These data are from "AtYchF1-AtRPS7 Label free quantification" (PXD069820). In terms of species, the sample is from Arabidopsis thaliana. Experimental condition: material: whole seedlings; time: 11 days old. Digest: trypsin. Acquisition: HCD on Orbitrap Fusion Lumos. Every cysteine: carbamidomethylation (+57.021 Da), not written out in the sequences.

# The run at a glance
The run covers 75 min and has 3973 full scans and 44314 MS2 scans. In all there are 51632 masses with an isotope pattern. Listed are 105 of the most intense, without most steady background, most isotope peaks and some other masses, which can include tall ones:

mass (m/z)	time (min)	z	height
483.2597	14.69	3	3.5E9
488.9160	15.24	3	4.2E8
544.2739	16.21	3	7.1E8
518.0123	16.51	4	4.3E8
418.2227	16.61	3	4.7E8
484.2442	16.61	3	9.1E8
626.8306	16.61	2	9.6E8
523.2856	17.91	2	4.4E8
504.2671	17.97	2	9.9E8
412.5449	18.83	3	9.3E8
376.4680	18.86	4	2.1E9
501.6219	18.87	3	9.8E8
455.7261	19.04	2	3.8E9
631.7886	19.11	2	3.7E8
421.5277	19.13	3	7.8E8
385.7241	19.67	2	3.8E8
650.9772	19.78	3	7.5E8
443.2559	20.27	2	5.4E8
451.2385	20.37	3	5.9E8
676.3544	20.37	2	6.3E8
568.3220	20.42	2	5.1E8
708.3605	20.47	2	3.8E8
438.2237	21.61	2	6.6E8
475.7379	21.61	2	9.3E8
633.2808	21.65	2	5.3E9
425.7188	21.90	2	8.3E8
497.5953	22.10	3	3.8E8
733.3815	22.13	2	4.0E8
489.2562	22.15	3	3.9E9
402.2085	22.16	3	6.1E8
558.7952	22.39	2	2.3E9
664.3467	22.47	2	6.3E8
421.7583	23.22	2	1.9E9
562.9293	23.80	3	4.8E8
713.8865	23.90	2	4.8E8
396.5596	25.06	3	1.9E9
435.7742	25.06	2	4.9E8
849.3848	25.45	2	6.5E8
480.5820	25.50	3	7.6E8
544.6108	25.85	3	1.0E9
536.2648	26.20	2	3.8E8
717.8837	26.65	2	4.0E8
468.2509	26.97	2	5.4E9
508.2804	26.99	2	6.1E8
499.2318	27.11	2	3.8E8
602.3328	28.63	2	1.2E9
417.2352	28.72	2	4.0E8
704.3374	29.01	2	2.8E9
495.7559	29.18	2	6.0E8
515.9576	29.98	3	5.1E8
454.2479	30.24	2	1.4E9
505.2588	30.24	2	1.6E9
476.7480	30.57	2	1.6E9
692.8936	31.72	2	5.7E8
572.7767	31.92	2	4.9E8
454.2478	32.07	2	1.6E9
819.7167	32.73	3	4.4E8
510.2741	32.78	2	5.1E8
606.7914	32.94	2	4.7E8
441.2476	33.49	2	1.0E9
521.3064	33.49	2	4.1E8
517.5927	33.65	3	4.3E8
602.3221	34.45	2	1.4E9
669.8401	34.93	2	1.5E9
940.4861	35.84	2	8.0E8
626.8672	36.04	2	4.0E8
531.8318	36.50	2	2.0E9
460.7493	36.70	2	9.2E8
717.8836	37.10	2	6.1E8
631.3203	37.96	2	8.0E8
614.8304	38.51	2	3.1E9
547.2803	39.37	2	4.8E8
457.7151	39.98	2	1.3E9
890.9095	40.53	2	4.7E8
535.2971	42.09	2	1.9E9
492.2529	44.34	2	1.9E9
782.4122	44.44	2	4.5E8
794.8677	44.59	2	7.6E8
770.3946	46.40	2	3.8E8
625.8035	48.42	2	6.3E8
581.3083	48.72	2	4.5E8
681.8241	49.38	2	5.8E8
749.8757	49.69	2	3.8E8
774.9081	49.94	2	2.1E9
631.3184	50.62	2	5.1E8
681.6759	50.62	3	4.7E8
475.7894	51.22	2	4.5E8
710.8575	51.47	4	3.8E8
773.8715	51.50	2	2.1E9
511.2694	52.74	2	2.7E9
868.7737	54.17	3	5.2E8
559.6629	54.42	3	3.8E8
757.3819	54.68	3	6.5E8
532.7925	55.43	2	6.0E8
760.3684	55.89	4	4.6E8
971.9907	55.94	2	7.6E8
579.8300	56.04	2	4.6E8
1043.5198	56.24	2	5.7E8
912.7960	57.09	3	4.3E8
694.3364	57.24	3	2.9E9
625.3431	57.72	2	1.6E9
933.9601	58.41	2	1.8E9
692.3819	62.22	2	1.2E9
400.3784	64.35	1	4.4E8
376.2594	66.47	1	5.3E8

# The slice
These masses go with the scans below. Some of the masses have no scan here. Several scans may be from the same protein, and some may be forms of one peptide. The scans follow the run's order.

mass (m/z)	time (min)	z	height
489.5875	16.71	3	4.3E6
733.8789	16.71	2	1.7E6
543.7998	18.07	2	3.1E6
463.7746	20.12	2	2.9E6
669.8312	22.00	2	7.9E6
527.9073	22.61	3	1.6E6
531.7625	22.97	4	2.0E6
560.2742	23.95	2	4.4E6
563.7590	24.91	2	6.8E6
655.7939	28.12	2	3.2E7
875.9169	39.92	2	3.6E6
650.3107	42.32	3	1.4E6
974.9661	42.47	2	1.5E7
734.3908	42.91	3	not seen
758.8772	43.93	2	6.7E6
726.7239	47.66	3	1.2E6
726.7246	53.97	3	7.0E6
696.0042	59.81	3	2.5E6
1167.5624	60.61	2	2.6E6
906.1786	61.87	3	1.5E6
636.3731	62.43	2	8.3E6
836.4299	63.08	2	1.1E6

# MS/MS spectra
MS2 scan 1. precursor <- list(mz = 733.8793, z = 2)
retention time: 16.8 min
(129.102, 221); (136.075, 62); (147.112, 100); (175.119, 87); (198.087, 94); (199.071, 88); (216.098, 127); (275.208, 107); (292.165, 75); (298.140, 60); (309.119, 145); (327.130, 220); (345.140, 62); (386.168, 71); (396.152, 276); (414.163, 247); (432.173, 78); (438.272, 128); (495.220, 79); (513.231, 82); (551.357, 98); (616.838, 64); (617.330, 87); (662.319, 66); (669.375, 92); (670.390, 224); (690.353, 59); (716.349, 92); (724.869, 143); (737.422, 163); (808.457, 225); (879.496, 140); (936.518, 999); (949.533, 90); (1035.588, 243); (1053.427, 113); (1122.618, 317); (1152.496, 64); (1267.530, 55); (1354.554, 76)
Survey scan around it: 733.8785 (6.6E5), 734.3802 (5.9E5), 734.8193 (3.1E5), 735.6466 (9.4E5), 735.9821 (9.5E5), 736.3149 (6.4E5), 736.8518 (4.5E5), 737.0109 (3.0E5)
Peak labels:
  147.112 y1 +K
  275.208 y2 +K
  438.272 y3 +Y
  551.357 y4 +L
  737.422 y6 +GE
  808.457 y7 +A
  879.496 y8 +A
  936.518 y9 +G
  1035.588 y10 +V
  1122.618 y11 +S
  345.140 b3 +ESQ
  432.173 b4 +S
  129.102 y1-H2O
  616.838 y12-H2O++
  617.330 y12-NH3++
  199.071 b2-H2O
  327.130 b3-H2O
  414.163 b4-H2O
  513.231 b5-H2O
  724.869 parent-H2O++
  198.087 internal SQ-H2O
  216.098 internal SQ
  292.165 internal YK
  136.075 immonium Y
Match: ESQSVGAAGELYKK
Confidence: 99%

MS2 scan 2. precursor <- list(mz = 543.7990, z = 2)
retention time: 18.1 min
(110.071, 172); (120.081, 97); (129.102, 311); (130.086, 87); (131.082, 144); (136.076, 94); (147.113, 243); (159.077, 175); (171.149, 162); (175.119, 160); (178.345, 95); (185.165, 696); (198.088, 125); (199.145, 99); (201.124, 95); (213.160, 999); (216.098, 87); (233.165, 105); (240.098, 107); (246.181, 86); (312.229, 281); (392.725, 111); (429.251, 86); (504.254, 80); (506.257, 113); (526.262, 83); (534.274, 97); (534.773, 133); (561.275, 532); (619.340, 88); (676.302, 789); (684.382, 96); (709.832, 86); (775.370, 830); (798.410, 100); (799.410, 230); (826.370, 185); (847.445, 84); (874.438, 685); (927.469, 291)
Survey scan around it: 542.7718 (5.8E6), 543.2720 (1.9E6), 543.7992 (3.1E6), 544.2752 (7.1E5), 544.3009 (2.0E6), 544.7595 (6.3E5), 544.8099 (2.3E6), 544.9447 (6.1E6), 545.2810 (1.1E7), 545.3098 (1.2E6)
Peak labels:
  175.119 y1 +R
  504.254 y5
  561.275 y6 +G
  676.302 y7 +D
  775.370 y8 +V
  874.438 y9 +V
  213.160 b2 +VL
  312.229 b3 +V
  185.165 a2
  171.149 internal VV-CO
  198.088 internal SQ-H2O
  199.145 internal VV
  216.098 internal SQ
Match: VLVVDGGGSQR
Confidence: 99%

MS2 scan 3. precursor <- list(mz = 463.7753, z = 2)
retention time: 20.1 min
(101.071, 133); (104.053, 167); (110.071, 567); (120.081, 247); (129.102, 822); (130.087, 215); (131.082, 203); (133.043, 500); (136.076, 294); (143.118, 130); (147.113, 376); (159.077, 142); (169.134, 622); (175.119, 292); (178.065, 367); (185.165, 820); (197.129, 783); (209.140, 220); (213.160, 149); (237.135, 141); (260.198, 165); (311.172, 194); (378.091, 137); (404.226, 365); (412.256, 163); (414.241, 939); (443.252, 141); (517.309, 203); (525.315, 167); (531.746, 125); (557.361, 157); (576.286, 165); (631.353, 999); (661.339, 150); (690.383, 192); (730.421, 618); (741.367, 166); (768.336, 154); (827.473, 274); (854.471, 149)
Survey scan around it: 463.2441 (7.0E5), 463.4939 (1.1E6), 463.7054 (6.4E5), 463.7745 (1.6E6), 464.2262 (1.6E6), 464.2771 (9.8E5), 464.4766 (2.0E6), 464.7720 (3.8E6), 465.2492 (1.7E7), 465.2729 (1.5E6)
Peak labels:
  175.119 y1 +R
  404.226 y4 +AGT
  517.309 y5 +I
  631.353 y6 +N
  730.421 y7 +V
  827.473 y8 +P
  414.241 y8++
  197.129 b2 +VP
  169.134 a2
  311.172 internal PVN
Match: VPVNIAGTR
Confidence: 99%

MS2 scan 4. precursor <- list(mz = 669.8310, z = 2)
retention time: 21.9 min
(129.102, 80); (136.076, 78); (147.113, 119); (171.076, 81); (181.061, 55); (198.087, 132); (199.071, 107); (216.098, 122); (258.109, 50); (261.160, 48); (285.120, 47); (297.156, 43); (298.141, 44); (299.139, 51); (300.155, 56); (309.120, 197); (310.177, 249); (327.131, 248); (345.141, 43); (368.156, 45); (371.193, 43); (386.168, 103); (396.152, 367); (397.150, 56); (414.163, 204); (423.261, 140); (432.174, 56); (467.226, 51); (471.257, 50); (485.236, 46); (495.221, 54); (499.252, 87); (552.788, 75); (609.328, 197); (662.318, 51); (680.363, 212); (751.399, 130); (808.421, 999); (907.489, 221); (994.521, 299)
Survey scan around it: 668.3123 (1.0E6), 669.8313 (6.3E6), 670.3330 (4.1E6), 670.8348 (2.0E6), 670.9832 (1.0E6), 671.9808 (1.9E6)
Compared with scan 1, this peptide measures about 128.10 Da lighter. Shared peaks include that scan's b3, b4 and y1. Shifted by that mass: scan 1's y3 to 310.177 (y2 here), y4 to 423.261 (y3 here), y6 to 609.328 (y5 here), y7 to 680.363 (y6 here), y8 to 751.399 (y7 here).
Peak labels:
  147.113 y1 +K
  310.177 y2 +Y
  423.261 y3 +L
  609.328 y5 +GE
  680.363 y6 +A
  751.399 y7 +A
  808.421 y8 +G
  907.489 y9 +V
  994.521 y10 +S
  345.141 b3 +ESQ
  432.174 b4 +S
  129.102 y1-H2O
  552.788 y11-H2O++
  199.071 b2-H2O
  327.131 b3-H2O
  414.163 b4-H2O
  198.087 internal SQ-H2O
  216.098 internal SQ
  258.109 internal AGE
  300.155 internal GEL
  371.193 internal AGEL
  136.076 immonium Y
Match: ESQSVGAAGELYK
Confidence: 99%

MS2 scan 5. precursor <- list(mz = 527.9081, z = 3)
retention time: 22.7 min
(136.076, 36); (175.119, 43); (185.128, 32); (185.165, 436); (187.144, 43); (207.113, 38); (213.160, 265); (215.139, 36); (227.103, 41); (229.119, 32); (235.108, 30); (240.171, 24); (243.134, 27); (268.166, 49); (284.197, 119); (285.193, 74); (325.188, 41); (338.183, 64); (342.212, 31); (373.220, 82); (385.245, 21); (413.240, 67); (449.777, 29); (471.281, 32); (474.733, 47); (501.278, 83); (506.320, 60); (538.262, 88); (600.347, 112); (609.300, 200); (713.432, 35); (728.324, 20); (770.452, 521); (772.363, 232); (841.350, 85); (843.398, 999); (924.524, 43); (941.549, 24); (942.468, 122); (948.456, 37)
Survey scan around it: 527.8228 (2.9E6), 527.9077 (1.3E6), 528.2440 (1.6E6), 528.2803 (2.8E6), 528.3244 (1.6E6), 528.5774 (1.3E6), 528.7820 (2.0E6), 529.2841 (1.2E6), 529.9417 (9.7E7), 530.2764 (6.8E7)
Peak labels:
  175.119 y1 +R
  948.456 y8
  474.733 y8++
  243.134 b2 +LE
  215.139 a2
Match: LEMMEPCSSVKDR
Confidence: 90%
Probably co-isolated: IVAYAAEYR/2 at m/z 528.28, with b2 213.160, b3 284.197, y2 338.183, y4 538.262, y5 609.300, y6 772.363, y7 843.398, y8 942.468

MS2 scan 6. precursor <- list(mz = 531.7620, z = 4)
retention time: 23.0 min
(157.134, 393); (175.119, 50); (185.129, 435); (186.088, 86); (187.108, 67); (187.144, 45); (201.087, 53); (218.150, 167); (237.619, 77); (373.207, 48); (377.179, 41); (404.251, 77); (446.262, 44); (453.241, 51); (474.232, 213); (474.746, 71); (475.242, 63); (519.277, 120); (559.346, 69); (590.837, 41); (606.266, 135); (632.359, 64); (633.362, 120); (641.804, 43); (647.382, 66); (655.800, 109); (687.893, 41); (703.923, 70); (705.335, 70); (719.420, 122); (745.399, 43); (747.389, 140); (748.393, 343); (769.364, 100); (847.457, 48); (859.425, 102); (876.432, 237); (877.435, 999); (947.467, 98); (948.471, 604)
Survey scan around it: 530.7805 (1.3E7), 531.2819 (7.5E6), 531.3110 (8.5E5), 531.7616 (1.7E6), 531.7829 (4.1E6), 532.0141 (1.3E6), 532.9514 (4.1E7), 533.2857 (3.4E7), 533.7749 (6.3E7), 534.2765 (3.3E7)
Peak labels:
  175.119 y1 +R
  377.179 y3 +SD
  474.232 y4 +P
  237.619 y4++
  606.266 b11++
  655.800 b12++ +V
  705.335 b13++ +V
  769.364 b15++ +AG
Match: RGTNECGIEHGVVAGLPSDR
Confidence: 90%
Probably co-isolated: LAEDIDSAVK/2 at m/z 530.78, with b2 185.129, y4 404.251, y5 519.277, y6 632.359, y7 747.389, y8 876.432, y9 947.467

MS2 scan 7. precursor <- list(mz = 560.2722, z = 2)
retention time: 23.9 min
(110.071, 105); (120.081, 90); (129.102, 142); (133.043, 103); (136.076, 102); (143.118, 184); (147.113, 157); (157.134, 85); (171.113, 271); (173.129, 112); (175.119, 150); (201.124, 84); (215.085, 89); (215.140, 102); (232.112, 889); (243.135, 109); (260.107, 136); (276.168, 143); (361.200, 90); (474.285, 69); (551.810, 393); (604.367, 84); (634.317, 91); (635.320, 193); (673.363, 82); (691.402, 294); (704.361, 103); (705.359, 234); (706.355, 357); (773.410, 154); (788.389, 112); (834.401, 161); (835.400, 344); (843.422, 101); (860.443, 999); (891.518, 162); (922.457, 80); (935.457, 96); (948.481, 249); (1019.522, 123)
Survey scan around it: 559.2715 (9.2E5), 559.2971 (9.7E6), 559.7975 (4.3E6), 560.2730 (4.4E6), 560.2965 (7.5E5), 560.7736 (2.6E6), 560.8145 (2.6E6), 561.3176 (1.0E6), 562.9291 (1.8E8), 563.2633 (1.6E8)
Peak labels:
  175.119 y1 +R
  361.200 y2 +W
  474.285 y3 +L
  773.410 y6 +GNQ
  860.443 y7 +S
  260.107 b2 +CV
  843.422 y7-NH3
  133.043 a1
  232.112 a2
Match: CVSGNQLWR
Confidence: 99%

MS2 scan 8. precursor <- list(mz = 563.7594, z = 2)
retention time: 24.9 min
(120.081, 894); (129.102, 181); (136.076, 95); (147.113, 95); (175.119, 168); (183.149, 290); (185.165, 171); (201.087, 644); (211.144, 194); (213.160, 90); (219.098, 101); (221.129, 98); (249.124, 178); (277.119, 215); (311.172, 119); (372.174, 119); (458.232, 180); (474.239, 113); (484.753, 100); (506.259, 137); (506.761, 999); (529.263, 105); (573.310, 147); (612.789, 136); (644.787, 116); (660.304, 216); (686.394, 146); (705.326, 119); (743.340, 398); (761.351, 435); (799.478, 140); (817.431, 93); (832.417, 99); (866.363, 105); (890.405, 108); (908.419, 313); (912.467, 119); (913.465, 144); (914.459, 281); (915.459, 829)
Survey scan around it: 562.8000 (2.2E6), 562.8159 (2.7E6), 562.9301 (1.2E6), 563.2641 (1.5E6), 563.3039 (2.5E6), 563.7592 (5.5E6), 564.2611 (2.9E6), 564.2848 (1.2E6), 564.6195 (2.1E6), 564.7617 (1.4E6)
Peak labels:
  219.098 y2 +EA
  529.263 b5
  660.304 b6 +M
  761.351 b7 +T
  908.419 b8 +F
  201.087 y2-H2O
  311.172 b3-H2O
  743.340 b7-H2O
  372.174 b7-H2O++
  890.405 b8-H2O
  120.081 immonium F
Match: KEAEAMTFEA
Confidence: 99%

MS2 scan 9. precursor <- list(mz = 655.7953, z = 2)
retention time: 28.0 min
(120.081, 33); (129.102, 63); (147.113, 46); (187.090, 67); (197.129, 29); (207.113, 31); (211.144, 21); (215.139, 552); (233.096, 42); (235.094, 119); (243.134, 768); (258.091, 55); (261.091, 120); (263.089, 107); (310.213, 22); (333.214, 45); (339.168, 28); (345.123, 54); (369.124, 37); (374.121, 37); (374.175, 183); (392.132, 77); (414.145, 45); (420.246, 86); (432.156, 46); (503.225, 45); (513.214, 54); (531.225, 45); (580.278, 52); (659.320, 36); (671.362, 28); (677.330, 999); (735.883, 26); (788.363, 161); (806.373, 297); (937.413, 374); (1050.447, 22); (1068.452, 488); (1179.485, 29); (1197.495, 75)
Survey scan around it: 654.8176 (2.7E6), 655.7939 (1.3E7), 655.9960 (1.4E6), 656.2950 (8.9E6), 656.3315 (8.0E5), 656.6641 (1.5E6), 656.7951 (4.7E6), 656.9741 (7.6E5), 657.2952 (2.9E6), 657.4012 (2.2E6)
Relative to scan 5, the neutral mass is about 271.13 Da lighter. Recurring here: scan 5's b2. Moved by the same mass, divided by the ion's charge: that scan's y8 to 677.330 (y6 here), y8++ to 339.168 (y6++ here).
Peak labels:
  147.113 y1 +K
  333.214 y3 +SV
  420.246 y4 +S
  580.278 y5 +C
  677.330 y6 +P
  339.168 y6++
  806.373 y7 +E
  937.413 y8 +M
  1068.452 y9 +M
  1197.495 y10 +E
  243.134 b2 +LE
  374.175 b3 +M
  129.102 y1-H2O
  659.320 y6-H2O
  788.363 y7-H2O
  1050.447 y9-H2O
  1179.485 y10-H2O
  215.139 a2
  233.096 internal EM-CO
  235.094 internal MM-CO
  258.091 internal PC
  261.091 internal EM
  263.089 internal MM
  345.123 internal PCS
  374.121 internal EMM-H2O
  392.132 internal EMM
  432.156 internal PCSS
  531.225 internal PCSSV
Match: LEMMEPCSSVK
Confidence: 99%

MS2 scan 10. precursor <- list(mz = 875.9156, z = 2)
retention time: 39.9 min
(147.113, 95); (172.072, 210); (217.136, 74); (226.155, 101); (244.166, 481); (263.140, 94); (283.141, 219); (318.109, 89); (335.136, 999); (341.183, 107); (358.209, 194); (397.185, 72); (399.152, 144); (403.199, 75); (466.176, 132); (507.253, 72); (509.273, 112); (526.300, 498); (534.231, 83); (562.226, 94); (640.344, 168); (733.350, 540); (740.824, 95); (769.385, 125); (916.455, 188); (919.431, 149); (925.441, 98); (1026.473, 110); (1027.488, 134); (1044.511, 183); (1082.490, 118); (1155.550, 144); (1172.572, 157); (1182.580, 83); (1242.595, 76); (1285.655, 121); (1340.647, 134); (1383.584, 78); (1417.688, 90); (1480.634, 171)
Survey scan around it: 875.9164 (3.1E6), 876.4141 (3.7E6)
Peak labels:
  147.113 y1 +K
  244.166 y2 +P
  358.209 y3 +N
  526.300 y5 +PA
  640.344 y6 +N
  769.385 y7 +E
  916.455 y8 +F
  1044.511 y9 +Q
  1172.572 y10 +Q
  1285.655 y11 +L
  172.072 b2 +NG
  335.136 b3 +Y
  466.176 b4 +M
  226.155 y2-H2O
  341.183 y3-NH3
  509.273 y5-NH3
  1027.488 y9-NH3
  1155.550 y10-NH3
  318.109 b3-NH3
  283.141 internal NPA
  397.185 internal NPAN
Match: NGYMLQQFENPANPK
Confidence: 99%

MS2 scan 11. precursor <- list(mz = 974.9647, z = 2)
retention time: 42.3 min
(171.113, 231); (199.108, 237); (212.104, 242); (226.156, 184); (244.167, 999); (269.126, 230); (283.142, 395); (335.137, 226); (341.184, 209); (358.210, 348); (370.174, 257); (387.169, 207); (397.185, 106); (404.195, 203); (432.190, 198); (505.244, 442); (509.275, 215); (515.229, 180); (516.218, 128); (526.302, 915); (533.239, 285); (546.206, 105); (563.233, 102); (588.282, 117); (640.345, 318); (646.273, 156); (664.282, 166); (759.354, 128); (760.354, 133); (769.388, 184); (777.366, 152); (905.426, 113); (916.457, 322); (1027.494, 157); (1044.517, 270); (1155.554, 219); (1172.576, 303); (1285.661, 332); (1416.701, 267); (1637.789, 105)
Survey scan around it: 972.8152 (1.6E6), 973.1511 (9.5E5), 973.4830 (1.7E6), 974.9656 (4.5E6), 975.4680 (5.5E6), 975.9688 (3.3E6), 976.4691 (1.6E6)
Against scan 10, this peptide measures about 198.10 Da heavier. Recurring here: scan 10's y3, y5, y6, y7, y8, y9, y10 and y11. Moved by the same mass: scan 10's b2 to 370.174 (b4 here), b3 to 533.239 (b5 here), b4 to 664.282 (b6 here).
Peak labels:
  244.167 y2 +PK
  358.210 y3 +N
  526.302 y5 +PA
  640.345 y6 +N
  769.388 y7 +E
  916.457 y8 +F
  1044.517 y9 +Q
  1172.576 y10 +Q
  1285.661 y11 +L
  1416.701 y12 +M
  199.108 b2 +TP
  370.174 b4 +NG
  533.239 b5 +Y
  664.282 b6 +M
  777.366 b7 +L
  905.426 b8 +Q
  226.156 y2-H2O
  341.184 y3-NH3
  509.275 y5-NH3
  1027.494 y9-NH3
  1155.554 y10-NH3
  515.229 b5-H2O
  646.273 b6-H2O
  759.354 b7-H2O
  171.113 a2
  505.244 a5
  212.104 internal PN
  269.126 internal PNG
  283.142 internal NPA
  335.137 internal NGY
  397.185 internal NPAN
  404.195 internal QQF
  432.190 internal PNGY
  563.233 internal PNGYM
Match: TPNGYMLQQFENPANPK
Confidence: 99%

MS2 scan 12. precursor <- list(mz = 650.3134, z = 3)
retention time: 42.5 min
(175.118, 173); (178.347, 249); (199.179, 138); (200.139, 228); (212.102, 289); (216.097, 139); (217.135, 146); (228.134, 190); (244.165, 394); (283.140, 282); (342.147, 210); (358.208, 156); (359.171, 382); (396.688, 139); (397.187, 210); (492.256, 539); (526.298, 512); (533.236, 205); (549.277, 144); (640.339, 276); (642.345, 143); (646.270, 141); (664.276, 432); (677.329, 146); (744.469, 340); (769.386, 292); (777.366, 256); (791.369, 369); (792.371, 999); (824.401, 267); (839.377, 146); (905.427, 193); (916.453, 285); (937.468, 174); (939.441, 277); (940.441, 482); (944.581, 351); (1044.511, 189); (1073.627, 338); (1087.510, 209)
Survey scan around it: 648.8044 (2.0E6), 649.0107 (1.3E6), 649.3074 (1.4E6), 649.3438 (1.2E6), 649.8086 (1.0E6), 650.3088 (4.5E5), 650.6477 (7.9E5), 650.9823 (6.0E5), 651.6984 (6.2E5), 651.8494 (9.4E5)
Same neutral mass as scan 11, in a different charge state and at about the same time. Recurring here: that scan's b8, y2, y3, y5, y6, y7, y8 and y9.
Peak labels:
  244.165 y2 +PK
  358.208 y3 +N
  526.298 y5 +PA
  640.339 y6 +N
  769.386 y7 +E
  916.453 y8 +F
  1044.511 y9 +Q
  533.236 b5
  664.276 b6 +M
  777.366 b7 +L
  905.427 b8 +Q
  646.270 b6-H2O
  283.140 internal NPA
Match: TPNGYMLQQFENPANPK
Confidence: 99%

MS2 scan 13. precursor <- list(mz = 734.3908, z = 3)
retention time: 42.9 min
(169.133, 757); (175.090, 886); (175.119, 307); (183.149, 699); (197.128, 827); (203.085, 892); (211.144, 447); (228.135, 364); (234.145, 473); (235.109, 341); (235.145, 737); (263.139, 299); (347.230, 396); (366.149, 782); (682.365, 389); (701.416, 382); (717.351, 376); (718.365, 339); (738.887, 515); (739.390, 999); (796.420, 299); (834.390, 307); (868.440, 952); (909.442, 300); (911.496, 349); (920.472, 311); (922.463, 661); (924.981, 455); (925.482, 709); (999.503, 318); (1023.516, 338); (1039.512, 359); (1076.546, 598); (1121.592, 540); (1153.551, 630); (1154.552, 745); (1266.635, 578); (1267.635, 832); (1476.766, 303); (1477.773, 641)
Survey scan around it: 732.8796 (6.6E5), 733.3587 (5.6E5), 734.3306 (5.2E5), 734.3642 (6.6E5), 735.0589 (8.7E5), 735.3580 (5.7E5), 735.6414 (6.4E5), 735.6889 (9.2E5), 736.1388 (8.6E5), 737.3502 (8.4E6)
Peak labels: nothing assigned
Match: no confident match

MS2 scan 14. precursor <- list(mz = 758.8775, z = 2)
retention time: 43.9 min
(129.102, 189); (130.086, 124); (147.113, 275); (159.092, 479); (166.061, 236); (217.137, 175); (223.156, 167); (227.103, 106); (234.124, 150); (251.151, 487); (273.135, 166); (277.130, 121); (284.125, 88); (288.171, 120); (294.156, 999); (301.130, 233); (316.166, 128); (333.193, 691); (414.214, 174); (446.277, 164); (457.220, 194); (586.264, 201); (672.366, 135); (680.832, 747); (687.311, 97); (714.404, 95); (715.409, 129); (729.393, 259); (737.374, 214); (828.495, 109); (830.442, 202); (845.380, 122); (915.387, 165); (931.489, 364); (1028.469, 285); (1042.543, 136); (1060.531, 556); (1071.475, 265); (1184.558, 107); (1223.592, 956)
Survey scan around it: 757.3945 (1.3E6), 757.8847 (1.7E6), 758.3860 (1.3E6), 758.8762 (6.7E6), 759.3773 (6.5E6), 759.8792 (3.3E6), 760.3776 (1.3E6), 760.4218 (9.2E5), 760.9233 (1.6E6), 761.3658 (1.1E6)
Peak labels:
  147.113 y1 +K
  333.193 y2 +W
  446.277 y3 +I
  672.366 y5 +PE
  729.393 y6 +G
  830.442 y7 +T
  931.489 y8 +T
  1060.531 y9 +E
  1223.592 y10 +Y
  680.832 y11++ +H
  294.156 b2 +[Carbamyl]-IH
  457.220 b3 +Y
  586.264 b4 +E
  687.311 b5 +T
  845.380 b7 +TG
  1071.475 b9 +PE
  1184.558 b10 +I
  130.086 y1-NH3
  316.166 y2-NH3
  129.102 a1
  227.103 internal PE
  273.135 internal HY-CO
  284.125 internal GPE
  301.130 internal HY
  159.092 immonium W
Match: [Carbamyl]-IHYETTGPEIWK
Confidence: 85%
Alternative assignments: something else (15%)

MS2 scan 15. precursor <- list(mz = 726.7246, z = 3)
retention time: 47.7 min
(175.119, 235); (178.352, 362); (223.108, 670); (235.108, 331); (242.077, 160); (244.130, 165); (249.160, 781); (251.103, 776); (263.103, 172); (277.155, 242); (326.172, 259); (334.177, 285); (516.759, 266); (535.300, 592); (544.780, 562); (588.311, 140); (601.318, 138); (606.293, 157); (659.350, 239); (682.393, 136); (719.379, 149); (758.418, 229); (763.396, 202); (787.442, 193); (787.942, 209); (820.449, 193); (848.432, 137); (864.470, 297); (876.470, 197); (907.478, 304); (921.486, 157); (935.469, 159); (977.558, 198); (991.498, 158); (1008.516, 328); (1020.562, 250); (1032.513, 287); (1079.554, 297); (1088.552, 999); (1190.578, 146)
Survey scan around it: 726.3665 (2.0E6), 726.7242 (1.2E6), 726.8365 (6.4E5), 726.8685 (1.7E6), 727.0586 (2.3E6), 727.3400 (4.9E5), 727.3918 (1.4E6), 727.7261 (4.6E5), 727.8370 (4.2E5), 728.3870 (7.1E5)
Peak labels:
  535.300 y5
  820.449 y8 +GGK[Carbamyl]
  907.478 y9 +S
  1020.562 y10 +L
  277.155 b2 +LY
  334.177 b3 +G
  659.350 b6 +VEP
  758.418 b7 +V
  864.470 y17-H2O++
  249.160 a2
  326.172 internal VEP
Match: LYGVEPVESAILSGGK[Carbamyl]PGPHK
Confidence: 40%
Alternative assignments: something else (60%)

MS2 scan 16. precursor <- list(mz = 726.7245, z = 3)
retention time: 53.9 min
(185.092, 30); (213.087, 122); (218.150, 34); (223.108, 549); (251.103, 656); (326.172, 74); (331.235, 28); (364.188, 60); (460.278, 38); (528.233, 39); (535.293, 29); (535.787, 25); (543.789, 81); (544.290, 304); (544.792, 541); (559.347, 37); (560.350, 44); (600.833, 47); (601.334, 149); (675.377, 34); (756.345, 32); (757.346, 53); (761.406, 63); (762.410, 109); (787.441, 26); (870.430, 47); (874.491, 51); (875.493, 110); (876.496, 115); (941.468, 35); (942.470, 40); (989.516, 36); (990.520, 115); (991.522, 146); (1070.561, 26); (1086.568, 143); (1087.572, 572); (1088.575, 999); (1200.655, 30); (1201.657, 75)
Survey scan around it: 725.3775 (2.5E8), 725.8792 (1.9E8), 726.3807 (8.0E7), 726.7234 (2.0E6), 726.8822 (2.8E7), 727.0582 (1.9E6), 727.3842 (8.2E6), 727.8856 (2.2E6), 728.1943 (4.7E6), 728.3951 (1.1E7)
Peak labels: nothing assigned
Match: LYGVEPVESAILSGGKPGPHK[Carbamyl]
Confidence: 10%
Alternative assignments: [Carbamyl]-LYGVEPVESAILSGGKPGPHK (10%); something else (80%)
Too few site-determining ions to place the modification firmly.

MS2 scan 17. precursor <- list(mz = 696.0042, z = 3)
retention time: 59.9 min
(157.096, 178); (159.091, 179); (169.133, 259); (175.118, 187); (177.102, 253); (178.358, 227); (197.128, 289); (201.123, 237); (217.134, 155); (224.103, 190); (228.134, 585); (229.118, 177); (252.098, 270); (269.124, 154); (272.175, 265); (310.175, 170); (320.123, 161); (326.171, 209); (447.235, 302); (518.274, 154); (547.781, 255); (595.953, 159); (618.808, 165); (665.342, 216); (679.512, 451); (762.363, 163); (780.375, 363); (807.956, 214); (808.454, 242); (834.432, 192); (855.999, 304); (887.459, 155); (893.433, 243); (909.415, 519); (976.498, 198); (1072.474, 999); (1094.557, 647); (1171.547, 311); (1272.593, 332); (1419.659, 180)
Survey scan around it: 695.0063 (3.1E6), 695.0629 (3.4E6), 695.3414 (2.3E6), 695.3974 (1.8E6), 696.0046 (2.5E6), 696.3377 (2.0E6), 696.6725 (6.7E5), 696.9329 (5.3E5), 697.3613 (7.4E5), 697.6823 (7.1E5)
Peak labels:
  310.175 y2 +YK
  447.235 y3 +H
  518.274 y4 +A
  665.342 y5 +F
  780.375 y6 +D
  909.415 y7 +E
  1072.474 y8 +Y
  1171.547 y9 +V
  1272.593 y10 +T
  1419.659 y11 +F
  269.124 b3 +NGP
  762.363 y6-H2O
  252.098 b3-NH3
  326.171 internal PVE
Match: NGPVEVAFTVYEDFAHYK
Confidence: 99%

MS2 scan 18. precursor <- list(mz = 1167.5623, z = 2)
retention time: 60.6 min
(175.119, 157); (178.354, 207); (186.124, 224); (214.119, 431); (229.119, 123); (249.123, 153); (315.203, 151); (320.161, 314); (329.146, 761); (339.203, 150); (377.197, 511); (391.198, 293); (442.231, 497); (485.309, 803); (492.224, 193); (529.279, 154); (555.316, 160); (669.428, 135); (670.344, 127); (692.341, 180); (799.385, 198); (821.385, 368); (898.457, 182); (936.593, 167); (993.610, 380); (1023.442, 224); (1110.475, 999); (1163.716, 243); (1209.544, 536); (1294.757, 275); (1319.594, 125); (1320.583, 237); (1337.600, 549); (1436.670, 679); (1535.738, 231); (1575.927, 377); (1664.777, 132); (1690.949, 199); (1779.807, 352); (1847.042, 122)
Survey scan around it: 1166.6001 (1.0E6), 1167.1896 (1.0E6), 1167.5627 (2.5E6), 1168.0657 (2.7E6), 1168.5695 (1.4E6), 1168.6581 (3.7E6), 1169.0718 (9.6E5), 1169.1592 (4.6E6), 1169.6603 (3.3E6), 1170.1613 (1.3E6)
Peak labels:
  175.119 y1 +R
  377.197 y3 +MA
  492.224 y4 +D
  692.341 y6 +SI
  821.385 y7 +E
  1023.442 y9 +SD
  1110.475 y10 +S
  1209.544 y11 +V
  1337.600 y12 +Q
  1436.670 y13 +V
  1535.738 y14 +V
  1664.777 y15 +E
  1779.807 y16 +D
  214.119 b2 +NV
  329.146 b3 +D
  442.231 b4 +L
  555.316 b5 +I
  670.344 b6 +D
  799.385 b7 +E
  898.457 b8 +V
  1319.594 y12-H2O
  1320.583 y12-NH3
  186.124 a2
  229.119 internal DL
Match: NVDLIDEVVQVSSDESIDMAR
Confidence: 99%

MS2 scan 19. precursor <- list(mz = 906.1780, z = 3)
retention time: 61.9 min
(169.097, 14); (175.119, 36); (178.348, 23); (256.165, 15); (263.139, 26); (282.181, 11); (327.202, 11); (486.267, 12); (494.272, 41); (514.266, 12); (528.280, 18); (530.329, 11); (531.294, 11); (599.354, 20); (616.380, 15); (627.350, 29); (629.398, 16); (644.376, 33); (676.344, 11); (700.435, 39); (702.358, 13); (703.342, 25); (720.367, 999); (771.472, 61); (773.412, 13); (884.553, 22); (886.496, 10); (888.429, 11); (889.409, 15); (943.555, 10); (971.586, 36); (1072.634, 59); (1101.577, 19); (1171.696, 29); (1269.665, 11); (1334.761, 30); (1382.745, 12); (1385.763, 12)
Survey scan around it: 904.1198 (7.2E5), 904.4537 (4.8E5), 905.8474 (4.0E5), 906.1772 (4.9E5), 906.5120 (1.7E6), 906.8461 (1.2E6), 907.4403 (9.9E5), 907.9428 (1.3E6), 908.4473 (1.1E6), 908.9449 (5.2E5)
Peak labels:
  175.119 y1 +R
  530.329 y4 +ELL
  629.398 y5 +V
  700.435 y6 +A
  771.472 y7 +A
  884.553 y8 +L
  971.586 y9 +S
  1072.634 y10 +T
  1171.696 y11 +V
  1334.761 y12 +Y
  1101.577 b10
  1269.665 b12 +PA
  1382.745 b13 +I
  256.165 internal LAA
  282.181 internal PAI
Match: EKLDSTVISQPAIYVTSLAAVELLR
Confidence: 99%

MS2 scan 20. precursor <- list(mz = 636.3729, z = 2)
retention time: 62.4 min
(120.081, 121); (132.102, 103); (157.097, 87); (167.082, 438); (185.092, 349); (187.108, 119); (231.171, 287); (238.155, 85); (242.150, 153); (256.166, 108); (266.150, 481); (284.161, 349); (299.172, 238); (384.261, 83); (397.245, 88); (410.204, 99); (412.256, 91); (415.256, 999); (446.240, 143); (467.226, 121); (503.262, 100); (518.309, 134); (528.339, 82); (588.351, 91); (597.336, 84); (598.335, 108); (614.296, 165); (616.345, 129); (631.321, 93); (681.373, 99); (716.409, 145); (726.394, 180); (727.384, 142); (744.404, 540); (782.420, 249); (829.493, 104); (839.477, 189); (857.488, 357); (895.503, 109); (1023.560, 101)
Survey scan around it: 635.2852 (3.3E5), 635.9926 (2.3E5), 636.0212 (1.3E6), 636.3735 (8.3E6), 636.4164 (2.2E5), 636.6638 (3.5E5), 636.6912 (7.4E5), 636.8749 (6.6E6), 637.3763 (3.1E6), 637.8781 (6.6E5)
Peak labels:
  132.102 y1 +L
  231.171 y2 +V
  415.256 y4 +PS
  528.339 y5 +I
  242.150 b2 +IQ
  299.172 b3 +G
  412.256 b4 +I
  597.336 b7 +GAG
  744.404 b8 +F
  857.488 b9 +I
  397.245 y4-H2O
  726.394 b8-H2O
  727.384 b8-NH3
  839.477 b9-H2O
  1023.560 b11-H2O
  384.261 a4
  716.409 a8
  829.493 a9
  157.097 internal PS-CO
  167.082 internal PS-H2O
  185.092 internal PS
  187.108 internal SV
  266.150 internal PSV-H2O
  284.161 internal PSV
  120.081 immonium F
Match: IQGIGAGFIPSVL
Confidence: 99%

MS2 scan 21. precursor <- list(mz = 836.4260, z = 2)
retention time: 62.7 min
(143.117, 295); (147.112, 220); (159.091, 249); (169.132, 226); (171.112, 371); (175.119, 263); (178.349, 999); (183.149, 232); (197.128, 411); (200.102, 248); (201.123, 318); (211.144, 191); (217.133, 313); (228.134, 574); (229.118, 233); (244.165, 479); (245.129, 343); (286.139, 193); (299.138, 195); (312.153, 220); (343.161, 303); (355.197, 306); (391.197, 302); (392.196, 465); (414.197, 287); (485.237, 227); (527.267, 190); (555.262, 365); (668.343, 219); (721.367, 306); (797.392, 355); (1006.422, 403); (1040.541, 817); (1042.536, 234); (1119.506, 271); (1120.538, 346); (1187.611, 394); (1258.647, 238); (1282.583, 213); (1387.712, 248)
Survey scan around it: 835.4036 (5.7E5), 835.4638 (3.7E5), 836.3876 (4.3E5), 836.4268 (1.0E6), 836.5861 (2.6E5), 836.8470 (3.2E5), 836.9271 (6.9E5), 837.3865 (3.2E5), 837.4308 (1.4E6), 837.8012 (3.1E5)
Peak labels:
  147.112 y1 +K
  244.165 y2 +P
  1040.541 y8
  1187.611 y9 +F
  1258.647 y10 +A
  286.139 b3 +DGL
  343.161 b4 +G
  414.197 b5 +A
  485.237 b6 +A
  355.197 y3-H2O
  200.102 internal GAA
  228.134 internal GLG
  392.196 internal FPF
  555.262 internal PFFY
  668.343 internal PFFYI
Match: DGLGAAFPFFYIEPK
Confidence: 98%

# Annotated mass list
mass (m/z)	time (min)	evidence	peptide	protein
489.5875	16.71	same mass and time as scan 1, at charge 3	ESQSVGAAGELYKK	EMBRYO DEFECTIVE 3147 (Q8RU07)
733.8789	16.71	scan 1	ESQSVGAAGELYKK	EMBRYO DEFECTIVE 3147 (Q8RU07)
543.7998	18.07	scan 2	VLVVDGGGSQR	At5g16450
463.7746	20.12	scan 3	VPVNIAGTR	At5g16450
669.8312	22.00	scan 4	ESQSVGAAGELYK	EMBRYO DEFECTIVE 3147 (Q8RU07)
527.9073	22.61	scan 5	LEMMEPCSSVKDR	OASA1 (or a close relative)
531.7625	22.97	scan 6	RGTNECGIEHGVVAGLPSDR	CATHB2
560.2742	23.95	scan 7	CVSGNQLWR	CATHB2
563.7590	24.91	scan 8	KEAEAMTFEA	OASA1
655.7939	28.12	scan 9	LEMMEPCSSVK	OASA1 (or a close relative)
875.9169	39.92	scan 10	NGYMLQQFENPANPK	OASA1 (or a close relative)
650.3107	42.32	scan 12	TPNGYMLQQFENPANPK	OASA1 (or a close relative)
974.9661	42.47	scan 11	TPNGYMLQQFENPANPK	OASA1 (or a close relative)
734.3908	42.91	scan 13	unassigned	-
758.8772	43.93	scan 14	[Carbamyl]-IHYETTGPEIWK	OASA1 (or a close relative)
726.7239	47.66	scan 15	LYGVEPVESAILSGGK[Carbamyl]PGPHK (only a guess)	OASA1, if the peptide is right
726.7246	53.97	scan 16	LYGVEPVESAILSGGKPGPHK[Carbamyl] (only a guess)	OASA1, if the peptide is right
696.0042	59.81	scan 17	NGPVEVAFTVYEDFAHYK	CATHB2 (or a close relative)
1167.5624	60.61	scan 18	NVDLIDEVVQVSSDESIDMAR	OASA1
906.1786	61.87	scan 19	EKLDSTVISQPAIYVTSLAAVELLR	EMBRYO DEFECTIVE 3147 (Q8RU07)
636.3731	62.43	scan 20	IQGIGAGFIPSVL	OASA1
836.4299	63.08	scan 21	DGLGAAFPFFYIEPK	HPAT1

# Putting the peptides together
- Scans 1, 4 and 19: 3 peptides of EMBRYO DEFECTIVE 3147 (EMB3147, Q8RU07). These scans cover residues 107-120 and 139-163 of its 393 residues.
- Scans 2 and 3: 2 peptides of Putative 4-hydroxy-4-methyl-2-oxoglutarate aldolase 2 (At5g16450, Q9FFE0). These scans cover residues 66-76 and 135-143 of its 166 residues.
- Scans 5, 8, 9, 10, 11, 12, 14, 18 and 20: 8 peptides of Cysteine synthase 1 (OASA1, P47998). These scans cover residues 36-48, 139-167, 223-256 and 313-322 of its 322 residues. 5 of the peptides could also come from a close relative. Scans 15 and 16 may belong here too.
- Scans 6, 7 and 17: 3 peptides of Cathepsin B-like protease 2 (CATHB2, Q93VC9). These scans cover residues 223-231, 257-274 and 326-345 of its 362 residues. 1 of the peptides could also come from a close relative.